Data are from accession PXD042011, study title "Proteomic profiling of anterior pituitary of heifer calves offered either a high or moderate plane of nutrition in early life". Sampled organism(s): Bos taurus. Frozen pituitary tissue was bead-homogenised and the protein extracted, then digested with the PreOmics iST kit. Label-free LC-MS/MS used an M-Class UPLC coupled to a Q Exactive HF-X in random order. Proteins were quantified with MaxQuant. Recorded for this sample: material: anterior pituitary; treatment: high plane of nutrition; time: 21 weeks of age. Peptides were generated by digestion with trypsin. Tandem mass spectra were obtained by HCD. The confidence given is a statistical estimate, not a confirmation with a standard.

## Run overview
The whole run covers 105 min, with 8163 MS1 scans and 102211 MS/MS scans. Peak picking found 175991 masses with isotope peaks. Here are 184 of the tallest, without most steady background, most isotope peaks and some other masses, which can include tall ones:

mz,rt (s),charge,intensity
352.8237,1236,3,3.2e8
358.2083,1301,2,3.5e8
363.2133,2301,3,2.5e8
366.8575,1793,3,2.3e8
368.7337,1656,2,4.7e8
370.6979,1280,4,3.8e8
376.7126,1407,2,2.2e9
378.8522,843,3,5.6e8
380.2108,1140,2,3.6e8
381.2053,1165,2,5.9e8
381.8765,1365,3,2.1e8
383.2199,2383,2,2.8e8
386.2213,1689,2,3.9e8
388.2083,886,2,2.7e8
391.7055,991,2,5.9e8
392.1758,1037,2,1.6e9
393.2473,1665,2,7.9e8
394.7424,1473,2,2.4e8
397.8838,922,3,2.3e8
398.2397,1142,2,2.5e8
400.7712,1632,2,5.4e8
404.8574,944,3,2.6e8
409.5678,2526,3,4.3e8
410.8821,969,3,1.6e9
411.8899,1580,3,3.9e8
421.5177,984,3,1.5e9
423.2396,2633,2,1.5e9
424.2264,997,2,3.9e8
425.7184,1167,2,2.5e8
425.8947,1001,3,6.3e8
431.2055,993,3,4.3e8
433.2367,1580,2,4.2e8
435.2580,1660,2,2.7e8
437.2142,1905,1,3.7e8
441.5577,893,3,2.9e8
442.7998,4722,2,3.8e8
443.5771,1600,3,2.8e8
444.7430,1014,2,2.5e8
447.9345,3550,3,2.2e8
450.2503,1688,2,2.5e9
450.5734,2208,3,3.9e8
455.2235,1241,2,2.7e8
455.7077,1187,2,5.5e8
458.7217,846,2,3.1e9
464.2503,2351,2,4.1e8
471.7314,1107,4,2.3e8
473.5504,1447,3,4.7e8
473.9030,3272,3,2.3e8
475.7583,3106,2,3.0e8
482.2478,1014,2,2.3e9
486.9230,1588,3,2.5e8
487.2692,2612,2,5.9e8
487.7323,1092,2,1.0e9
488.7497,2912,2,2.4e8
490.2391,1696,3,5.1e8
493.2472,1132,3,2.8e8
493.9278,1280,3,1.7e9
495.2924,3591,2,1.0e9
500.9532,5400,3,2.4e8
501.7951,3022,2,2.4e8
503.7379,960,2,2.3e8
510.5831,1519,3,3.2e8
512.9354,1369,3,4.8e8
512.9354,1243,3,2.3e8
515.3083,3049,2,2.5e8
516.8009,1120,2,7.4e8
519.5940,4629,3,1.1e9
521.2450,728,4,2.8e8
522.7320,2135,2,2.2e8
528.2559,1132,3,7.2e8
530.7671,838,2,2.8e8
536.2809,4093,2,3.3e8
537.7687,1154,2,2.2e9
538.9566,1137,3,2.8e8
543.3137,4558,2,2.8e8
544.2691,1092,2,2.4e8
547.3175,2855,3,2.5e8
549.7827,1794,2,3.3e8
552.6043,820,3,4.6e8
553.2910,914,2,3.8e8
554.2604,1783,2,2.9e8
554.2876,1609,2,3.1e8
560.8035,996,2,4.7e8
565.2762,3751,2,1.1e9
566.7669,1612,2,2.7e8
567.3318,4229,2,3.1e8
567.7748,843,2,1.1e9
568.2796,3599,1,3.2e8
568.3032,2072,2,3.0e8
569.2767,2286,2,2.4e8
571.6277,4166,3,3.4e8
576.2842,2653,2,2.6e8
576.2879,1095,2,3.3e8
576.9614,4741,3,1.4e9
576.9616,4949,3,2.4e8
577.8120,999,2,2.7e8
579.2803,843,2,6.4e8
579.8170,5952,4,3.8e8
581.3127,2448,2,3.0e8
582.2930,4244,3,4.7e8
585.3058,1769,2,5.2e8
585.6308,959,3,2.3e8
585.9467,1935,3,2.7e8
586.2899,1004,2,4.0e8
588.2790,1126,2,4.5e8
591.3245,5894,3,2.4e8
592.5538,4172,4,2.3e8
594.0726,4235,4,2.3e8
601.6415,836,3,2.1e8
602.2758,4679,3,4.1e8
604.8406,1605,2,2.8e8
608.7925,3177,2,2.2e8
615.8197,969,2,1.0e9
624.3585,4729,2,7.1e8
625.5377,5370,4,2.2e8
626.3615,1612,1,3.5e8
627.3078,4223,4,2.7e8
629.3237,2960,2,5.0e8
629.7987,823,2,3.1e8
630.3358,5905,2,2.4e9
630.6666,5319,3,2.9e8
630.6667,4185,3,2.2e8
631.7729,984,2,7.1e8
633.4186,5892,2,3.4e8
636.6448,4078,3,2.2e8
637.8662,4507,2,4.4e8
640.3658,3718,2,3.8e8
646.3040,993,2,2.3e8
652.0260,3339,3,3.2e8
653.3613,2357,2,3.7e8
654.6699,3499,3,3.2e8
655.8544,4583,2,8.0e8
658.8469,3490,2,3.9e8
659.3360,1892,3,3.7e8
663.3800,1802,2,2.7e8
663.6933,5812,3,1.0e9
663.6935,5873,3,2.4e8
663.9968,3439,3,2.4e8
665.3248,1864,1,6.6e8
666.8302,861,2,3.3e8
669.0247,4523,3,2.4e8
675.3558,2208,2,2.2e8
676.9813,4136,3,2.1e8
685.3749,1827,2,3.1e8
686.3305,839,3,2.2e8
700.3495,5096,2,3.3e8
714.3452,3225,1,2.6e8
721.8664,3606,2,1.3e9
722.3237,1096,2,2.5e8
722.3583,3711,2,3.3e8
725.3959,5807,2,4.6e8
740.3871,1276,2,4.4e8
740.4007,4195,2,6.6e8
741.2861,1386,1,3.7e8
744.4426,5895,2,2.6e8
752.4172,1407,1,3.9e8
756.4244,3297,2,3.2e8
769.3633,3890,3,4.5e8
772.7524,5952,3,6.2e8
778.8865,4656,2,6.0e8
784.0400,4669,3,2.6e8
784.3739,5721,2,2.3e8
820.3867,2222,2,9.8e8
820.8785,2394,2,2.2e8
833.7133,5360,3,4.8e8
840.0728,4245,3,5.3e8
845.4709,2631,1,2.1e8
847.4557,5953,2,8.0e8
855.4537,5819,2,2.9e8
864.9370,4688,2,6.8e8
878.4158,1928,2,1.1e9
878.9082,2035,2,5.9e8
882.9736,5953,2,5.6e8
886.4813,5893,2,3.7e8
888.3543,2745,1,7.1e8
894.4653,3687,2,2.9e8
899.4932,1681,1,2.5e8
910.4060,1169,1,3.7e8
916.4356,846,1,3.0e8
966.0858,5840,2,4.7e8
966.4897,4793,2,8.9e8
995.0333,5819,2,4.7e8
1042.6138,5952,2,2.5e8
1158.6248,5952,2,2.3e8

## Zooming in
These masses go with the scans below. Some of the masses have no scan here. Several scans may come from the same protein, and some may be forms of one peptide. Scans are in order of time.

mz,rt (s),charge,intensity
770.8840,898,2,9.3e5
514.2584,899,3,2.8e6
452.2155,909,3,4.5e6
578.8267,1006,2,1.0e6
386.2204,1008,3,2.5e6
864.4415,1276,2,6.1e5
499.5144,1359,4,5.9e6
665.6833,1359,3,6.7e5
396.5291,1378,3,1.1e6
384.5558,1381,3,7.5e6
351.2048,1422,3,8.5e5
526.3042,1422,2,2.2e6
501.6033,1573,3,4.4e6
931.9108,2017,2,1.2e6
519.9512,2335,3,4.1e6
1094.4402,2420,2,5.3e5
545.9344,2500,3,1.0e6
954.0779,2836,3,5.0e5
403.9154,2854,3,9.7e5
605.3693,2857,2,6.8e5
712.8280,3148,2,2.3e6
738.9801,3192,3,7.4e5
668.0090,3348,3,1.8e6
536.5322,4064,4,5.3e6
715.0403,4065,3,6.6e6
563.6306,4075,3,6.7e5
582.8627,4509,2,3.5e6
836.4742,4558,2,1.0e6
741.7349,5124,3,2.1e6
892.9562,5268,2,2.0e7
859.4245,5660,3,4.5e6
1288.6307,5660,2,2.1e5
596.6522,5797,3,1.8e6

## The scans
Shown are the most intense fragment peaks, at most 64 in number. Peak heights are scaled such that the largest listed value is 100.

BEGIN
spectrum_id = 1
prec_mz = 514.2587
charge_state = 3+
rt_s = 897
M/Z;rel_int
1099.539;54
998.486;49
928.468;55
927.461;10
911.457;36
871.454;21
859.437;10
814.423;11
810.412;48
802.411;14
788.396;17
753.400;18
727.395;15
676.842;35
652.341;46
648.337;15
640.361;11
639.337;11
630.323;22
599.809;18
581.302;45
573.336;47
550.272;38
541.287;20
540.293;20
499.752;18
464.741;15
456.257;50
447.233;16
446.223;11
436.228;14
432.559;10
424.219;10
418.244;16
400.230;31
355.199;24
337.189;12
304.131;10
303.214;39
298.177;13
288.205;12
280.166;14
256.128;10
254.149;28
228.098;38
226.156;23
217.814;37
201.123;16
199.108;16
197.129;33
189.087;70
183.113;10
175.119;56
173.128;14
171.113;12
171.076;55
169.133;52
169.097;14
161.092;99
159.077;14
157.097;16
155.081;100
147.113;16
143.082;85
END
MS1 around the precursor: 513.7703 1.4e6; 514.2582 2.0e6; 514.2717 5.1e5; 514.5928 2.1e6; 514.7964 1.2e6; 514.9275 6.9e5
Peak assignments:
y1 147.11
y2 303.21
y3 418.24
y4 581.30
y5 652.34
y6 753.40
y7 810.41
y8 911.46
y9 998.49
y9²⁺ 499.75
y10 1099.54
y10²⁺ 550.27
y11²⁺ 599.81
y12²⁺ 648.34
y12³⁺ 432.56
y13²⁺ 676.84
b2 189.09
y3-H2O 400.23
y8-H2O²⁺ 447.23
y12-H2O²⁺ 639.34
b2-H2O 171.08
b3-H2O 228.10
b5-H2O 424.22
a2 161.09
internal GP 155.08
internal TG 159.08
internal PV-CO 169.13
internal VT-CO 173.13
internal VT-H2O 183.11
internal PV 197.13
internal VT 201.12
internal GPV 254.15
internal TGP 256.13
internal PVT-H2O 280.17
internal PVT 298.18
internal TGPV 355.20
Candidate: STGPVTSTGTAYDRK
Est. probability: 99%
Source protein: Claudin-3 (CLDN3, Q765N9)

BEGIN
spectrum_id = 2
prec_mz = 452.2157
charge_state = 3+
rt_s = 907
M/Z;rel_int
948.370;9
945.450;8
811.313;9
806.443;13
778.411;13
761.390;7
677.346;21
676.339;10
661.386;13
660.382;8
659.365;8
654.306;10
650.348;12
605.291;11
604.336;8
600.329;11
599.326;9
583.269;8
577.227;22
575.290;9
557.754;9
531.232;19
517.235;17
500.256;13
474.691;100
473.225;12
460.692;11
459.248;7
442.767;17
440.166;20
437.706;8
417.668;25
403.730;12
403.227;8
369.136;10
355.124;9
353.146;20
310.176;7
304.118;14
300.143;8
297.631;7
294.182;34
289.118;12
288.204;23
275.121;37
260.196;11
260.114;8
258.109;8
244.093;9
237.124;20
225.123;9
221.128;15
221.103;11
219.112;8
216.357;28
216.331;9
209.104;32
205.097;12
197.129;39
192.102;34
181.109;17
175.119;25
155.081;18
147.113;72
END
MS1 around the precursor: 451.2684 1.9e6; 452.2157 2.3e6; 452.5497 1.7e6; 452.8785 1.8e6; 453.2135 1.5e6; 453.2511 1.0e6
Peak assignments:
y1 147.11
y2 294.18
y5 650.35
y6 778.41
b2 209.10
b3 369.14
b4 440.17
b5 577.23
b5²⁺ 289.12
b6²⁺ 353.15
b7²⁺ 417.67
b8 948.37
b8²⁺ 474.69
b9²⁺ 531.23
y6-NH3 761.39
a2 181.11
Candidate: HAC(cam)AHQENIFK
Est. probability: 99%
Source protein: Agrin (AGRN, A0A3Q1LTY7)

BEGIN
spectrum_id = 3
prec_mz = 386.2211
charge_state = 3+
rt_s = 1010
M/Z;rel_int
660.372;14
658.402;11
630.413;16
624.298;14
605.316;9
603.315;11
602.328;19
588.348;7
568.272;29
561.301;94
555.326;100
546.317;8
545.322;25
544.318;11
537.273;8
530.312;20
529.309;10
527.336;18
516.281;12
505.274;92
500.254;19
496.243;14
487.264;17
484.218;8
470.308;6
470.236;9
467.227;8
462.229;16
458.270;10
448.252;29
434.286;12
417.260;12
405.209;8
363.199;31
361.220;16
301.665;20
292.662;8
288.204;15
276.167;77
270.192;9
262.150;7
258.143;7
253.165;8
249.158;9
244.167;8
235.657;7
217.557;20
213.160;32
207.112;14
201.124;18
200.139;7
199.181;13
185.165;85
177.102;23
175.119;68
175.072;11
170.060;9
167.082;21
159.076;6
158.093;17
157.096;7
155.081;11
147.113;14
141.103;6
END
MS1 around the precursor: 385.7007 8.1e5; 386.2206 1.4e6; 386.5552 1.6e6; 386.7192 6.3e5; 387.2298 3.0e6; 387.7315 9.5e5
Peak assignments:
y1 175.12
y3 361.22
y4 448.25
y5 505.27
y6 602.33
y6²⁺ 301.67
b2 270.19
b5 555.33
y1-NH3 158.09
y5-H2O 487.26
y6-H2O²⁺ 292.66
b2-NH3 253.17
Candidate: LRDLGPGSSVR
Est. probability: 98%
Source protein: Agrin (AGRN, A0A3Q1LTY7)

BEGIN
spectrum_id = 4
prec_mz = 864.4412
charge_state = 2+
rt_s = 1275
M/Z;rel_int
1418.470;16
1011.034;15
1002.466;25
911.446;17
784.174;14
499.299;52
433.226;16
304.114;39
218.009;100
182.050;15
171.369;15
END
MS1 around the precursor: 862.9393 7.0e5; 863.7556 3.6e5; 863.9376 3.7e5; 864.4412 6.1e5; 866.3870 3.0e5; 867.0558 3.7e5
Peak assignments:
y4 499.30
y8 911.45
b10 1002.47
Candidate: RATSSALEGEPEPQVR picked at isotope +1
Est. probability: 60%
Source protein: Apoptosis-inducing factor 1, mitochondrial (AIFM1, E1BJA2), if the peptide is right

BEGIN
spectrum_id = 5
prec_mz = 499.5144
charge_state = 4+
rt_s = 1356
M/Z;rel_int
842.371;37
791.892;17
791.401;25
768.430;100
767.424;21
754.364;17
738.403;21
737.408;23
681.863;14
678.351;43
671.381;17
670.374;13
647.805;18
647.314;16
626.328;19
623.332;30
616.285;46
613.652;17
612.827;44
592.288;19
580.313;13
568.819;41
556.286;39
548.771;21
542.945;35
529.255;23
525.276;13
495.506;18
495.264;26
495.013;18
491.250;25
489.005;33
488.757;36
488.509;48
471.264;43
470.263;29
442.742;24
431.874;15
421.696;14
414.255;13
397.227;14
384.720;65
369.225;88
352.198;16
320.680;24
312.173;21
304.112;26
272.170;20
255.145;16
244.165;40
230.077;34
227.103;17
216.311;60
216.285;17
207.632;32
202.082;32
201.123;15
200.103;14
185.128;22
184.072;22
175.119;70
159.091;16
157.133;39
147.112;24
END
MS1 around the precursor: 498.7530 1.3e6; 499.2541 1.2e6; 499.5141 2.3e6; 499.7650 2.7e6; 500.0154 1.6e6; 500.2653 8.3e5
Peak assignments:
y1 175.12
y2 272.17
y3 369.23
y4 529.26
y5 616.29
y7 842.37
y7²⁺ 421.70
y9²⁺ 556.29
y10²⁺ 612.83
y11²⁺ 678.35
y13²⁺ 791.40
b3 414.26
b3²⁺ 207.63
b5²⁺ 320.68
b7²⁺ 442.74
b13³⁺ 542.95
y2-NH3 255.15
y3-NH3 352.20
b3-NH3 397.23
b5-NH3 623.33
b6-NH3 754.36
b9-NH3²⁺ 568.82
b11-NH3²⁺ 681.86
precursor-H2O⁴⁺ 495.01
precursor-NH3⁴⁺ 495.26
internal PE 227.10
Candidate: TRRPEMLLRPESC(cam)PPR
Est. probability: 99%
Source protein: Agrin (AGRN, A0A3Q1LTY7)

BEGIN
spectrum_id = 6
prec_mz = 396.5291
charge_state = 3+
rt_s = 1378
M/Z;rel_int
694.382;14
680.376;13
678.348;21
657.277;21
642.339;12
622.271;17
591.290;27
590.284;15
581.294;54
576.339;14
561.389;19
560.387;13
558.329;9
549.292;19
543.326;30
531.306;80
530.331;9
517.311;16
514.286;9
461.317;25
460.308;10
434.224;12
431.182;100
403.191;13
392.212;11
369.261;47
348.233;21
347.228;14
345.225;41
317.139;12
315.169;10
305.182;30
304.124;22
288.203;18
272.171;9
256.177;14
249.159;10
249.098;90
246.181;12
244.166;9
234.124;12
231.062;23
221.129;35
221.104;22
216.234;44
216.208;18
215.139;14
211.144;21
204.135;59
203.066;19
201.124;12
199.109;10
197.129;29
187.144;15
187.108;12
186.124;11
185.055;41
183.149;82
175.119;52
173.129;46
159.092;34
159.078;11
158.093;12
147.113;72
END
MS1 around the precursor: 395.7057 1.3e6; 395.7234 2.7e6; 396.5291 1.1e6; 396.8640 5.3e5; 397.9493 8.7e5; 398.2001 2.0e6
Peak assignments:
y1 175.12
y2 288.20
y3 345.23
y4 531.31
b2 317.14
b3 431.18
b5 657.28
y1-NH3 158.09
y5-H2O 642.34
a3 403.19
Imm-W 159.09
Candidate: C(cam)RNPEWGLR
Est. probability: 99%
Source protein: Methyltransferase-like 26 (METTL26, Q32KX8)

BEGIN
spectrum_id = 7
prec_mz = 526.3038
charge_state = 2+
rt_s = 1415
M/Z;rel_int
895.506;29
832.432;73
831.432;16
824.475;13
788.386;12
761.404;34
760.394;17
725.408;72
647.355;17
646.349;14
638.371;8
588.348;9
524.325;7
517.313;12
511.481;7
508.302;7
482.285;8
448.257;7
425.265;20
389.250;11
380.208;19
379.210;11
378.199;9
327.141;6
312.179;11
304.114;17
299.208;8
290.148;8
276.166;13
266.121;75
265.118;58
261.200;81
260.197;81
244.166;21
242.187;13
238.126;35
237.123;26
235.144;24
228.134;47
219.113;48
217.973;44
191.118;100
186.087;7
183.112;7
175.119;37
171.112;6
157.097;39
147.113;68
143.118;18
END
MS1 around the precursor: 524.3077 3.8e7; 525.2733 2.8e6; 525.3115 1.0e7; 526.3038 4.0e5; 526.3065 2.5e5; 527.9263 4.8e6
Peak assignments:
y1 175.12
y2 312.18
y3 425.27
y4 524.33
y5 638.37
y6 725.41
y7 824.48
y8 895.51
y8²⁺ 448.26
b2 157.10
b3 228.13
Candidate: GVAVSNVIHR
Est. probability: 99%
Source protein: Serpin B5 (SERPINB5, A0A3Q1NF64)
Looks chimeric with: AFANEQLTR (2+), giving b2 219.11, y2 276.17, b3 290.15, y3 389.25, y4 517.31, y5 646.35, y6 760.39, y7 831.43

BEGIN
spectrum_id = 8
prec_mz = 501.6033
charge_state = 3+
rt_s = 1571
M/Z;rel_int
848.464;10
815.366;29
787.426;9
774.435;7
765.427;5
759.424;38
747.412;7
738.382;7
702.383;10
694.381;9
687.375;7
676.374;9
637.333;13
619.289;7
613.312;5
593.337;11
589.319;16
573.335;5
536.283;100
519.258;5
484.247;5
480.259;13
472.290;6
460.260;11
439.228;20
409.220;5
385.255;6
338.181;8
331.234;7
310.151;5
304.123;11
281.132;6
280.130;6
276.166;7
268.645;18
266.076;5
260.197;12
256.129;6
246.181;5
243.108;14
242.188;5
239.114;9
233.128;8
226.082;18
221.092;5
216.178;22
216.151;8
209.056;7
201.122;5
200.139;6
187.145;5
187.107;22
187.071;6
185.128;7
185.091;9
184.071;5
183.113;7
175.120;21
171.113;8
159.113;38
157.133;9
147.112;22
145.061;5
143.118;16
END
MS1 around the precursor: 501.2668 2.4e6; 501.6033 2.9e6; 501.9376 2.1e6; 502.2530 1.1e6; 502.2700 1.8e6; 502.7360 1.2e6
Peak assignments:
y1 175.12
y2 276.17
y3 439.23
y4 536.28
y4²⁺ 268.65
y5 637.33
y6 738.38
b2 171.11
b4 409.22
b5 480.26
b6 593.34
b7 694.38
b8 765.43
y4-NH3 519.26
b7-H2O 676.37
b8-H2O 747.41
b9-H2O 848.46
a2 143.12
internal THA 310.15
internal VTH 338.18
Candidate: AVTHALTATTPYTR
Est. probability: 99%
Source protein: D-beta-hydroxybutyrate dehydrogenase, mitochondrial (BDH1, Q02337)

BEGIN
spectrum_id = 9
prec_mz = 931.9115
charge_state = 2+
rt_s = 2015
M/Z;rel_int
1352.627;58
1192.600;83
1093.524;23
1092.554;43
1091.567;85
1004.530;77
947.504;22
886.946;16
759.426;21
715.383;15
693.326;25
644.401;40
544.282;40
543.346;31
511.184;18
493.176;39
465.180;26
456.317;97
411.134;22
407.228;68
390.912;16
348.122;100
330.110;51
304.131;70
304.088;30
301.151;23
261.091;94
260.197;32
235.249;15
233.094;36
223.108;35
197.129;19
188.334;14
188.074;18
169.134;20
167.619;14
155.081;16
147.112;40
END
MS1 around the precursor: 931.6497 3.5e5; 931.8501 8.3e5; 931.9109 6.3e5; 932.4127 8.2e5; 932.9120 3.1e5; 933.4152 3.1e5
Peak assignments:
y1 147.11
y2 260.20
y4 456.32
y5 543.35
y6 644.40
y7 759.43
y9 947.50
y10 1004.53
y11 1091.57
y12 1192.60
y13 1352.63
b2 261.09
b3 348.12
b4 511.18
b3-H2O 330.11
b4-H2O 493.18
a2 233.09
internal PV-CO 169.13
internal PV 197.13
internal SYC(cam) 411.13
Candidate: MESYC(cam)TSGSTDTSPVIK
Est. probability: 99%
Source protein: D-beta-hydroxybutyrate dehydrogenase, mitochondrial (BDH1, Q02337)

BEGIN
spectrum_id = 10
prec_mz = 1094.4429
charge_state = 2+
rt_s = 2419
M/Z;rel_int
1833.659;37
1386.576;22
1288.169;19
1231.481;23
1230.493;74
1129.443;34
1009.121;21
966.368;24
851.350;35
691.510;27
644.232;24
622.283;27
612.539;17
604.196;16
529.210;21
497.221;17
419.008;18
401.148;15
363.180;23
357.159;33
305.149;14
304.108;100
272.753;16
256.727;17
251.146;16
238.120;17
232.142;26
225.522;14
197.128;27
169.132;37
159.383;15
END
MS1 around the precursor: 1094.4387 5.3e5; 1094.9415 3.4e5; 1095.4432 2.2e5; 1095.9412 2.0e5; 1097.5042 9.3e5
Peak assignments:
y2 232.14
y3 363.18
y5 622.28
y7 851.35
y8 966.37
y9 1129.44
y10 1230.49
y12 1386.58
y16 1833.66
b3-H2O 238.12
b5-H2O 497.22
internal PV-CO 169.13
internal PV 197.13
internal PVC(cam) 357.16
internal PVC(cam)GD 529.21
internal PVC(cam)GDD 644.23
Candidate: GTPVC(cam)GDDGVTYDNDC(cam)VMGR
Est. probability: 90%
Source protein: Agrin (AGRN, A0A3Q1LTY7)

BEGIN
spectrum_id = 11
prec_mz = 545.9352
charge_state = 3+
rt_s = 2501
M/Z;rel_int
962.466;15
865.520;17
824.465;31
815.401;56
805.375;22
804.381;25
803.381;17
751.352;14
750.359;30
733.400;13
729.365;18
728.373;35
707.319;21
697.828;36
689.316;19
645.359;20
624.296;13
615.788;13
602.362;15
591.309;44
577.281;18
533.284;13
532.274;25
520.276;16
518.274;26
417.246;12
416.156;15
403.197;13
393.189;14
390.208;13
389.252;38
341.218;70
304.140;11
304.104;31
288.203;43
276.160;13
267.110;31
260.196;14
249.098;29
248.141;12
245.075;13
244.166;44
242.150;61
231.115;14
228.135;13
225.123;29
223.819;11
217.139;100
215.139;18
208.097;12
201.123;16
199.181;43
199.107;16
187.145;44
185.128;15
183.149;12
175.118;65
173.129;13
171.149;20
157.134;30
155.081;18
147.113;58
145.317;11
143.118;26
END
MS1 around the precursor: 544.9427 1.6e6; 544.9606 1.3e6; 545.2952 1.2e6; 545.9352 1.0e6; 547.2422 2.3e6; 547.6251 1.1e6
Peak assignments:
y1 175.12
y2 288.20
y3 389.25
y5 591.31
y6 728.37
y7 815.40
y8 962.47
y11²⁺ 624.30
y12²⁺ 697.83
b2 242.15
y11-NH3²⁺ 615.79
y12-NH3²⁺ 689.32
b2-NH3 225.12
b7-H2O 803.38
b7-NH3 804.38
Candidate: IQFGNNFSHSDTLR
Est. probability: 99%
Source protein: Calcitonin gene-related peptide type 1 receptor (CALCRL, A6QP74)

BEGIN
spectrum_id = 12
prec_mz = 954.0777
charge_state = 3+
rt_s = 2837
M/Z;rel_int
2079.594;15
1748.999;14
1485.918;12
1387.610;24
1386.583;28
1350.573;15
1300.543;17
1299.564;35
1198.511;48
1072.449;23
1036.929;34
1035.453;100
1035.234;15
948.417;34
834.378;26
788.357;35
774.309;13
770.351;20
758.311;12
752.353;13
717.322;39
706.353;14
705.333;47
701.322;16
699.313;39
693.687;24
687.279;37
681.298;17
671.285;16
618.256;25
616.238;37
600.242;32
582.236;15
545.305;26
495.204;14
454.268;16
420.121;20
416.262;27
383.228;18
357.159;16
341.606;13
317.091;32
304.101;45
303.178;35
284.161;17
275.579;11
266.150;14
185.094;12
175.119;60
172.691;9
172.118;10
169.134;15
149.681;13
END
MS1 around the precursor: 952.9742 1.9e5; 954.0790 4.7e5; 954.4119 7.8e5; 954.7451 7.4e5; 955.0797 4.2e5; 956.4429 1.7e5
Peak assignments:
y1 175.12
y2 303.18
y3 416.26
y4 545.31
y5 705.33
y6 834.38
y7 948.42
y8 1035.45
y9 1198.51
y10 1299.56
y11 1386.58
y18²⁺ 1036.93
y19²⁺ 1072.45
b6 618.26
b7 717.32
b8 788.36
b3-H2O 317.09
b6-H2O 600.24
b7-H2O 699.31
b8-H2O 770.35
internal PSV-H2O 266.15
internal PSV 284.16
internal PVC(cam) 357.16
internal PSVV 383.23
internal C(cam)GSD 420.12
internal PSVVA 454.27
internal PVC(cam)GSD 616.24
Candidate: SSC(cam)PSVVAPVC(cam)GSDASTYSNEC(cam)ELQR
Est. probability: 99%
Source protein: Agrin (AGRN, A0A3Q1LTY7)

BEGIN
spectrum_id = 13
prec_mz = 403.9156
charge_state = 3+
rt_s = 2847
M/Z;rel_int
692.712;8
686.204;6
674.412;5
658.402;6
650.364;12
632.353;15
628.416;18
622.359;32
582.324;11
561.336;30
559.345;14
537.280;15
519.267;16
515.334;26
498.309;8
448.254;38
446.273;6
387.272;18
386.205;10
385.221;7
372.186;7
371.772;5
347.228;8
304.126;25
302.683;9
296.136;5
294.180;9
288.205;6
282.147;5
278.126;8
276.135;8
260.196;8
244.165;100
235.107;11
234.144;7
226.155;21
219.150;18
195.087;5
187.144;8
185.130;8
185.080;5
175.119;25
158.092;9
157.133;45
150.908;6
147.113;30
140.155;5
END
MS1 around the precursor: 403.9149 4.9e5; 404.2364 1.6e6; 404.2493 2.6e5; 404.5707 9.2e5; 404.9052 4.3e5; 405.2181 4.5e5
Peak assignments:
y1 175.12
y2 288.21
y3 387.27
y4 515.33
y5 628.42
b3 372.19
b5 582.32
y1-NH3 158.09
y4-NH3 498.31
Candidate: NKEPILQVLR
Est. probability: 99%
Source protein: Methyltransferase-like 26 (METTL26, Q32KX8)
Looks chimeric with: LQHGTILGFPK (3+), giving y1 147.11, y2 244.17, y4 448.25, b5 537.28, y5 561.34, b6 650.36

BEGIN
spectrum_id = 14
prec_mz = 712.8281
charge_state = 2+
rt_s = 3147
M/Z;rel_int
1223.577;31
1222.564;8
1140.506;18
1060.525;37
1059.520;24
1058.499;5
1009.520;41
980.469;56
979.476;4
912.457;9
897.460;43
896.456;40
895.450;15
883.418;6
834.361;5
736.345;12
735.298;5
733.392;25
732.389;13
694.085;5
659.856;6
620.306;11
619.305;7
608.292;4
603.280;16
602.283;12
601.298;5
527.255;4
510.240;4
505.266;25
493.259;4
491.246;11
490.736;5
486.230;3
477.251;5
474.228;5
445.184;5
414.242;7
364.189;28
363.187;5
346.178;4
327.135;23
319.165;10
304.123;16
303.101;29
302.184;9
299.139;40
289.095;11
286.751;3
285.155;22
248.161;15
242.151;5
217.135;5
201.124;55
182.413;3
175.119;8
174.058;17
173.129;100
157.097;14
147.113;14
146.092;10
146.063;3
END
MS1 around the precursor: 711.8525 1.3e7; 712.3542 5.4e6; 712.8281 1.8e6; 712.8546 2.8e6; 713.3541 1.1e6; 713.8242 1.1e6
Peak assignments:
y1 147.11
y4 477.25
y5 608.29
y7 736.35
y8 883.42
y9 980.47
y9²⁺ 490.74
y10 1140.51
b2 157.10
b3 285.16
b4 445.18
Candidate: GVQC(cam)PFGAMC(cam)AVK
Est. probability: 99%
Source protein: Agrin (AGRN, A0A3Q1LTY7)

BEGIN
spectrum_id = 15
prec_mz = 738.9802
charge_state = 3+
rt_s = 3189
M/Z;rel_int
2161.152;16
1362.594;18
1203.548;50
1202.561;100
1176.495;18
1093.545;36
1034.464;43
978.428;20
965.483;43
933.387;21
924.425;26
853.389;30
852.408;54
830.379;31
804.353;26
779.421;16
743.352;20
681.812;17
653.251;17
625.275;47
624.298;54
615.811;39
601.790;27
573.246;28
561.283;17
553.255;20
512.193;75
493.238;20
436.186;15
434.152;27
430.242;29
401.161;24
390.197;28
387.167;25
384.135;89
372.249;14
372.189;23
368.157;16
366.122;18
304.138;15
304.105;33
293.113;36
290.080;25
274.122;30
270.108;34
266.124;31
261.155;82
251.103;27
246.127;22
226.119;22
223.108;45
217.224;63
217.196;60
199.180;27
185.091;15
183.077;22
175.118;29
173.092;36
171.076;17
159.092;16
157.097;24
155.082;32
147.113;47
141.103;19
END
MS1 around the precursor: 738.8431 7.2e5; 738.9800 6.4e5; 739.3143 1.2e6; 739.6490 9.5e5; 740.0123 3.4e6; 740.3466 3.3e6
Peak assignments:
y1 147.11
y3 436.19
y4 573.25
y6 743.35
y7 830.38
y9 1034.46
y10²⁺ 553.26
y11 1202.56
y11²⁺ 601.79
y12 1362.59
b2-H2O 183.08
b3-H2O 270.11
a2 173.09
internal PAG 226.12
internal C(cam)LC(cam) 434.15
Candidate: EASYEC(cam)LC(cam)PAGFSGLHC(cam)EK
Est. probability: 99%
Source protein: Agrin (AGRN, A0A3Q1LTY7)

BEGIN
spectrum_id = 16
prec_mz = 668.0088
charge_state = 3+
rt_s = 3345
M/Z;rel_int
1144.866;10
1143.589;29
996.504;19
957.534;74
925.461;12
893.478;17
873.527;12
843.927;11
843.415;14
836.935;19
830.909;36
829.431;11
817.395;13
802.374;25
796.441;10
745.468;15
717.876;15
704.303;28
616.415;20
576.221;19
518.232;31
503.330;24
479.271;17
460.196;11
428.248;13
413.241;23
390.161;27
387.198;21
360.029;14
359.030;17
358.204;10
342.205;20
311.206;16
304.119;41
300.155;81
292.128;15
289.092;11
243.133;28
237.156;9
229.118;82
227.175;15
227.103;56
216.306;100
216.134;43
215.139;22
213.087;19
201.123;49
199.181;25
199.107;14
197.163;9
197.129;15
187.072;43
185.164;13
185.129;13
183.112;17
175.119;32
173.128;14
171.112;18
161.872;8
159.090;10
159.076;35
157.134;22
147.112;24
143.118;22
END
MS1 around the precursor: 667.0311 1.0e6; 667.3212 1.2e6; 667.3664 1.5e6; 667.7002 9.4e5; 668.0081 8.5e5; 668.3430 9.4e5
Peak assignments:
y1 147.11
y4 503.33
y5 616.42
y8 957.53
y8²⁺ 479.27
y10 1143.59
y14²⁺ 830.91
b2 229.12
b3 342.21
a2 201.12
Candidate: IDLPEYQGEPDEISIRK
Est. probability: 99%
Source protein: Inosine triphosphate pyrophosphatase (ITPA, Q2KIC5)

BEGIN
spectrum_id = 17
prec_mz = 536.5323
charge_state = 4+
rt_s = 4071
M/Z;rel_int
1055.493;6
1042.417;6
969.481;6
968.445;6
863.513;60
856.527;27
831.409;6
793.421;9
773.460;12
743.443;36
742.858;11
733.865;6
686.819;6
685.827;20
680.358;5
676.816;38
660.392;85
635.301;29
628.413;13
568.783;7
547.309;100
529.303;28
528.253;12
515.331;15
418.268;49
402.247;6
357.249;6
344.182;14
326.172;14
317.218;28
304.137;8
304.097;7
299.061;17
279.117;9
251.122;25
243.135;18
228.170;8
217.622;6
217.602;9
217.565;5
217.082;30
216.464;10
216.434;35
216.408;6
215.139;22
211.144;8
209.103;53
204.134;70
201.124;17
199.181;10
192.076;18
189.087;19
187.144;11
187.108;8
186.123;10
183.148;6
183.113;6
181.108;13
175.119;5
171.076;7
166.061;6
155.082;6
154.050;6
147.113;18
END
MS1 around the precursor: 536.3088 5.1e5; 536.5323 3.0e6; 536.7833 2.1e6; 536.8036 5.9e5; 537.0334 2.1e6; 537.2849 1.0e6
Peak assignments:
y1 147.11
y2 204.13
y3 317.22
y4 418.27
y5 547.31
y6 660.39
b2 228.17
b7 831.41
b9 1055.49
b9²⁺ 528.25
b11²⁺ 635.30
b12²⁺ 685.83
y2-H2O 186.12
y2-NH3 187.11
y4-NH3²⁺ 201.12
y5-H2O 529.30
y8-H2O 856.53
b2-NH3 211.14
b10-H2O²⁺ 568.78
b12-H2O²⁺ 676.82
internal TL-CO 187.14
internal SE-CO 189.09
internal TL 215.14
internal SE 217.08
internal LE 243.14
internal LET-H2O 326.17
internal LET 344.18
Candidate: KVC(cam)INSEHSVDTLLETLGK
Est. probability: 99%
Source protein: Copper transport protein ATOX1 (ATOX1, Q3T0E0)

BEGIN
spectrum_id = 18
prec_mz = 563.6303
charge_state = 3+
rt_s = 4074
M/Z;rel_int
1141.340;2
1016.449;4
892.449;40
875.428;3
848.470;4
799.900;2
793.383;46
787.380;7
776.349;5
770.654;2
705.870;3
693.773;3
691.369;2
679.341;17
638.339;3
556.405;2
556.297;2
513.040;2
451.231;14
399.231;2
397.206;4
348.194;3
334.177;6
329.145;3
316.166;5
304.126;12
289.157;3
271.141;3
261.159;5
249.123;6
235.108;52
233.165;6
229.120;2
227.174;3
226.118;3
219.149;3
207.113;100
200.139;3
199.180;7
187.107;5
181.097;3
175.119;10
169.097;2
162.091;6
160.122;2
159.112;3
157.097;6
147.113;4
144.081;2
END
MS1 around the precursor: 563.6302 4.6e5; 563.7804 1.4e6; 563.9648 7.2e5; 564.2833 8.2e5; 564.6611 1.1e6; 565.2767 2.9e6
Peak assignments:
y1 175.12
y2 289.16
y6 787.38
y8 1016.45
b2 187.11
b3 334.18
b2-H2O 169.10
b3-H2O 316.17
a2 159.11
Candidate: VSFLLLDNPTYHNR
Est. probability: 90%
Source protein: Intraflagellar transport protein 70A (IFT70A, A2VE45)

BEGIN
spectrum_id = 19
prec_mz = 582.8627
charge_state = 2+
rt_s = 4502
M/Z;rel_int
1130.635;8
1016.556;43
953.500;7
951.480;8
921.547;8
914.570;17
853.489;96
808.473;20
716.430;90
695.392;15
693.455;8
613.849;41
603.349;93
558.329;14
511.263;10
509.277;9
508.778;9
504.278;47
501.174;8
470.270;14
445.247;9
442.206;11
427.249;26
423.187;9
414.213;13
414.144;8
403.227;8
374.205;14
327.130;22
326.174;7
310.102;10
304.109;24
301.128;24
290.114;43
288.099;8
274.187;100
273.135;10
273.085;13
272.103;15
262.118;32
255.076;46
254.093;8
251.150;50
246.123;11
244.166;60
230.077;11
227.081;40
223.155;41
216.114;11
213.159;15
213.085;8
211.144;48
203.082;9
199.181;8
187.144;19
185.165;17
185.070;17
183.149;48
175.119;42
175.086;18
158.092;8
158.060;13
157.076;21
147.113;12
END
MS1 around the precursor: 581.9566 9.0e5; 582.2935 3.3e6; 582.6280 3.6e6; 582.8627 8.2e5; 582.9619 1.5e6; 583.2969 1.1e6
Peak assignments:
y1 147.11
y2 244.17
y8 914.57
b2 251.15
b6 695.39
b7 808.47
a2 223.16
Candidate: HLSMLILLPK
Est. probability: 90%
Source protein: Serpin B5 (SERPINB5, A0A3Q1NF64)

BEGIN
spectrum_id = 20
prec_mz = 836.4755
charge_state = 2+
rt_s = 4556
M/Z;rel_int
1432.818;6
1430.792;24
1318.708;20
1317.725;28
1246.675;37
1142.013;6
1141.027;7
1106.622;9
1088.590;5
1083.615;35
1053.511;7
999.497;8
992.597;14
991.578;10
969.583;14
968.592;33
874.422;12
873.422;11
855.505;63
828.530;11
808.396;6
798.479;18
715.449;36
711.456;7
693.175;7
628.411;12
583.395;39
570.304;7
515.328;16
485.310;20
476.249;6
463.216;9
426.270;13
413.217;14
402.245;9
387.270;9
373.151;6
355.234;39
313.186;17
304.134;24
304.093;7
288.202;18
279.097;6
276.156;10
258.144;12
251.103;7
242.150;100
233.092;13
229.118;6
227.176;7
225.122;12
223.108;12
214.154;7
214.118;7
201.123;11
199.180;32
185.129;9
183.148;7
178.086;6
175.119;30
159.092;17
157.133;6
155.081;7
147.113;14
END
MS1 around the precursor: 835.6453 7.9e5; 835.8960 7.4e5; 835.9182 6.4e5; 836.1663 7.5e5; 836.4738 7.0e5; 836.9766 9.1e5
Peak assignments:
y1 175.12
y2 288.20
y3 387.27
y5 583.40
y6 711.46
y7 798.48
y8 855.51
y9 968.59
y10 1083.62
y11 1246.68
y12 1317.73
y13 1430.79
b2 242.15
b3 355.23
b4 426.27
b2-NH3 225.12
a2 214.15
internal LA-CO 157.13
internal LA 185.13
internal DL-CO 201.12
internal DL 229.12
internal YD-CO 251.10
internal LGS 258.14
internal YD 279.10
internal QLA 313.19
internal LAYD 463.22
internal QLAY 476.25
Candidate: LQLAYDLGSQPVVLR
Est. probability: 99%
Source protein: Agrin (AGRN, A0A3Q1LTY7)

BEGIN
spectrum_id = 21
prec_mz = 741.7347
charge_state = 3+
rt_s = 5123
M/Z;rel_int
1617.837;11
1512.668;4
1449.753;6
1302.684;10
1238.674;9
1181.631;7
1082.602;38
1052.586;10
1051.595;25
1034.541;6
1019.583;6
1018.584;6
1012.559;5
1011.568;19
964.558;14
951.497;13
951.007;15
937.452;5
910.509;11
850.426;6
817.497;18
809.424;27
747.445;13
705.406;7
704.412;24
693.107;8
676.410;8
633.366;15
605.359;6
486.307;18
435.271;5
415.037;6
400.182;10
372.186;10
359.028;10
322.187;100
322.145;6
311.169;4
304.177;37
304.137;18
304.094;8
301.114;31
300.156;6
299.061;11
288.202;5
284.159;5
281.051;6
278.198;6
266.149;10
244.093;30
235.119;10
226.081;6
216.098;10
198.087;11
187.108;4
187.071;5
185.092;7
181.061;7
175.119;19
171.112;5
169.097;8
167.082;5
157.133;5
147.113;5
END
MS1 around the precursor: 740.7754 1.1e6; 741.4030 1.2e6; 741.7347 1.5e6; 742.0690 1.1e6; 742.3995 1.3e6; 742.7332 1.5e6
Peak assignments:
y1 175.12
y2 288.20
y4 486.31
y5 633.37
y6 704.41
y7 817.50
y8 964.56
y9 1051.60
y12 1302.68
y13 1449.75
y15 1617.84
y15²⁺ 809.42
y18²⁺ 951.01
b3 322.19
b11 1034.54
b3-H2O 304.18
a2 157.13
internal PS-H2O 167.08
internal PA 169.10
internal PS 185.09
internal SV 187.11
internal HP 235.12
internal PSV-H2O 266.15
internal PSV 284.16
Candidate: ALHPSVPAFGGHSFLAFPTLR picked at isotope +1
Est. probability: 99%
Source protein: Agrin (AGRN, A0A3Q1LTY7)

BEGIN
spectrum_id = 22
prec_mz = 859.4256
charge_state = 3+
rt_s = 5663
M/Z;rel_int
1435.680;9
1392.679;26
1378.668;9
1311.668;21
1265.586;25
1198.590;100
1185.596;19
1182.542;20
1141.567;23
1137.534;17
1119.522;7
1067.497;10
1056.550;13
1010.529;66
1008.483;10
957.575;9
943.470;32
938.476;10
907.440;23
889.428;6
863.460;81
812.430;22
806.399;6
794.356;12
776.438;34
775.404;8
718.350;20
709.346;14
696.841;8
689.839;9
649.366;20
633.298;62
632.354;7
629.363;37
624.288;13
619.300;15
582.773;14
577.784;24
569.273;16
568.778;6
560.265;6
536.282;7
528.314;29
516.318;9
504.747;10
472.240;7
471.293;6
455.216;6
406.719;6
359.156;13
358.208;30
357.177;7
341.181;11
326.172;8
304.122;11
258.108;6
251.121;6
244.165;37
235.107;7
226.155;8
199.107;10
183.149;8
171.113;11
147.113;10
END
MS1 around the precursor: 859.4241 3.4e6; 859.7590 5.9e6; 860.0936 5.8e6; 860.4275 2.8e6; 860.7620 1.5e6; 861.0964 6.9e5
Peak assignments:
y1 147.11
y2 244.17
y3 358.21
y4 471.29
y5 528.31
y6 629.36
y7 776.44
y8 863.46
y9 1010.53
y10 1141.57
y11 1198.59
y12 1311.67
b2 199.11
b4 357.18
b7 794.36
b8 907.44
b9 1008.48
b9²⁺ 504.75
b10 1137.53
b10²⁺ 569.27
b11 1265.59
b11²⁺ 633.30
b12 1378.67
b12²⁺ 689.84
b13 1435.68
b13²⁺ 718.35
y2-H2O 226.16
y3-NH3 341.18
b8-H2O 889.43
b10-H2O 1119.52
b10-H2O²⁺ 560.27
b11-H2O²⁺ 624.29
b13-H2O²⁺ 709.35
a2 171.11
internal FS 235.11
internal EQ 258.11
internal TEQ 359.16
internal ITEQ 472.24
Candidate: TPGTWNHITEQIGMFSFTGLNPK
Est. probability: 99%
Source protein: Aspartate aminotransferase, cytoplasmic (GOT1, P33097)
Looks chimeric with: HGLEVIYMIEPIDEYC(cam)VQQLK (3+), giving b5 536.28, b6 649.37, b7 812.43, y7 938.48, b8 943.47, b9 1056.55, y9 1182.54, b10 1185.60, y11 1392.68

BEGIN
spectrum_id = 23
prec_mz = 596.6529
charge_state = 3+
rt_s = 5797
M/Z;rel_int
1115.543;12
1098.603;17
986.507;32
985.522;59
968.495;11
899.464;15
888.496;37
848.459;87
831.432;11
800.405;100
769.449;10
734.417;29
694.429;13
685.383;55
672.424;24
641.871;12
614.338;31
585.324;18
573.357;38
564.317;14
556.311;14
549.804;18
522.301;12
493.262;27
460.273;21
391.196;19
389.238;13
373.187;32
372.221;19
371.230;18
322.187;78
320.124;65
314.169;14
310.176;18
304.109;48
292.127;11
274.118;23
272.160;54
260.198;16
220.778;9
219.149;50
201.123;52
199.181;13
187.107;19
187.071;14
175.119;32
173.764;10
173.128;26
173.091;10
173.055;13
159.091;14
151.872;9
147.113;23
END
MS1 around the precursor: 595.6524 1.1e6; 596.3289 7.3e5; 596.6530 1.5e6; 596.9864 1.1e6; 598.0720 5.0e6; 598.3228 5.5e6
Peak assignments:
y1 175.12
y2 322.19
y4 564.32
y6 734.42
y7 848.46
y8 985.52
y8²⁺ 493.26
y9 1098.60
y9²⁺ 549.80
y10²⁺ 585.32
y11²⁺ 641.87
y12²⁺ 685.38
b2 173.06
b3 320.12
y7-NH3 831.43
y8-NH3 968.50
a3 292.13
internal SLA 272.16
internal VSLA 371.23
Candidate: GDFVSLALHNGLLEFR
Est. probability: 99%
Source protein: Agrin (AGRN, A0A3Q1LTY7)

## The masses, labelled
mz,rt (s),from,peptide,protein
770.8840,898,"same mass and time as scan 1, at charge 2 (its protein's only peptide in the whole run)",STGPVTSTGTAYDRK,CLDN3 (rests on one peptide)
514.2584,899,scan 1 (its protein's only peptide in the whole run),STGPVTSTGTAYDRK,CLDN3 (rests on one peptide)
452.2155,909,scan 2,HAC(cam)AHQENIFK,AGRN
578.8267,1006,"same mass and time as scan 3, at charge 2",LRDLGPGSSVR,AGRN
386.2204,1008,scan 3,LRDLGPGSSVR,AGRN
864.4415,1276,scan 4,RATSSALEGEPEPQVR picked at isotope +1 (uncertain),"AIFM1, if the peptide is right"
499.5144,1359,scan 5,TRRPEMLLRPESC(cam)PPR,AGRN
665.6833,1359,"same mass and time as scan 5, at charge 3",TRRPEMLLRPESC(cam)PPR,AGRN
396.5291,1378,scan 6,C(cam)RNPEWGLR,METTL26
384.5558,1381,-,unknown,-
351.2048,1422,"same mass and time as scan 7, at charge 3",GVAVSNVIHR,SERPINB5
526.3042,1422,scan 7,GVAVSNVIHR,SERPINB5
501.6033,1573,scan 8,AVTHALTATTPYTR,BDH1
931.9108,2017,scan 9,MESYC(cam)TSGSTDTSPVIK,BDH1
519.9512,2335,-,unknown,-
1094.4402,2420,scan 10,GTPVC(cam)GDDGVTYDNDC(cam)VMGR,AGRN
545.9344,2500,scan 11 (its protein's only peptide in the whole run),IQFGNNFSHSDTLR,CALCRL (rests on one peptide)
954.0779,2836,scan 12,SSC(cam)PSVVAPVC(cam)GSDASTYSNEC(cam)ELQR,AGRN
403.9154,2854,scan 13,NKEPILQVLR,METTL26
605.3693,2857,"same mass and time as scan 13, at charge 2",NKEPILQVLR,METTL26
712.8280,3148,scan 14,GVQC(cam)PFGAMC(cam)AVK,AGRN
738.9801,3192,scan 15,EASYEC(cam)LC(cam)PAGFSGLHC(cam)EK,AGRN
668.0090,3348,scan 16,IDLPEYQGEPDEISIRK,ITPA
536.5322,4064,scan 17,KVC(cam)INSEHSVDTLLETLGK,ATOX1
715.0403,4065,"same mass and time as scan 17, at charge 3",KVC(cam)INSEHSVDTLLETLGK,ATOX1
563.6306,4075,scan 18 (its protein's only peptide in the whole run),VSFLLLDNPTYHNR,IFT70A (rests on one peptide)
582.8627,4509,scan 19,HLSMLILLPK,SERPINB5
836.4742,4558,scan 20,LQLAYDLGSQPVVLR,AGRN
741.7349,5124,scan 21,ALHPSVPAFGGHSFLAFPTLR picked at isotope +1,AGRN
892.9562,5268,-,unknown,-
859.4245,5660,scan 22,TPGTWNHITEQIGMFSFTGLNPK,GOT1
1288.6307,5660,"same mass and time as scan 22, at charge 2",TPGTWNHITEQIGMFSFTGLNPK,GOT1
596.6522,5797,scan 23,GDFVSLALHNGLLEFR,AGRN

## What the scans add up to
- Scans 2, 3, 5, 10, 12, 14, 15, 20, 21 and 23: 10 peptides of Agrin (AGRN, A0A3Q1LTY7). These scans cover residues 202-227, 303-313, 339-374, 472-484, 1216-1226, 1392-1412, 1711-1726, 1859-1877 and 1951-1965 of its 2068 residues.
- Scans 6 and 13: 2 peptides of Methyltransferase-like 26 (METTL26, Q32KX8). These scans cover residues 10-19 and 162-170 of its 204 residues.
- Scans 7 and 19: 2 peptides of Serpin B5 (SERPINB5, A0A3Q1NF64). These scans cover residues 269-278 and 356-365 of its 419 residues.
- Scans 8 and 9: 2 peptides of D-beta-hydroxybutyrate dehydrogenase, mitochondrial (BDH1, Q02337). These scans cover residues 285-315 of its 344 residues.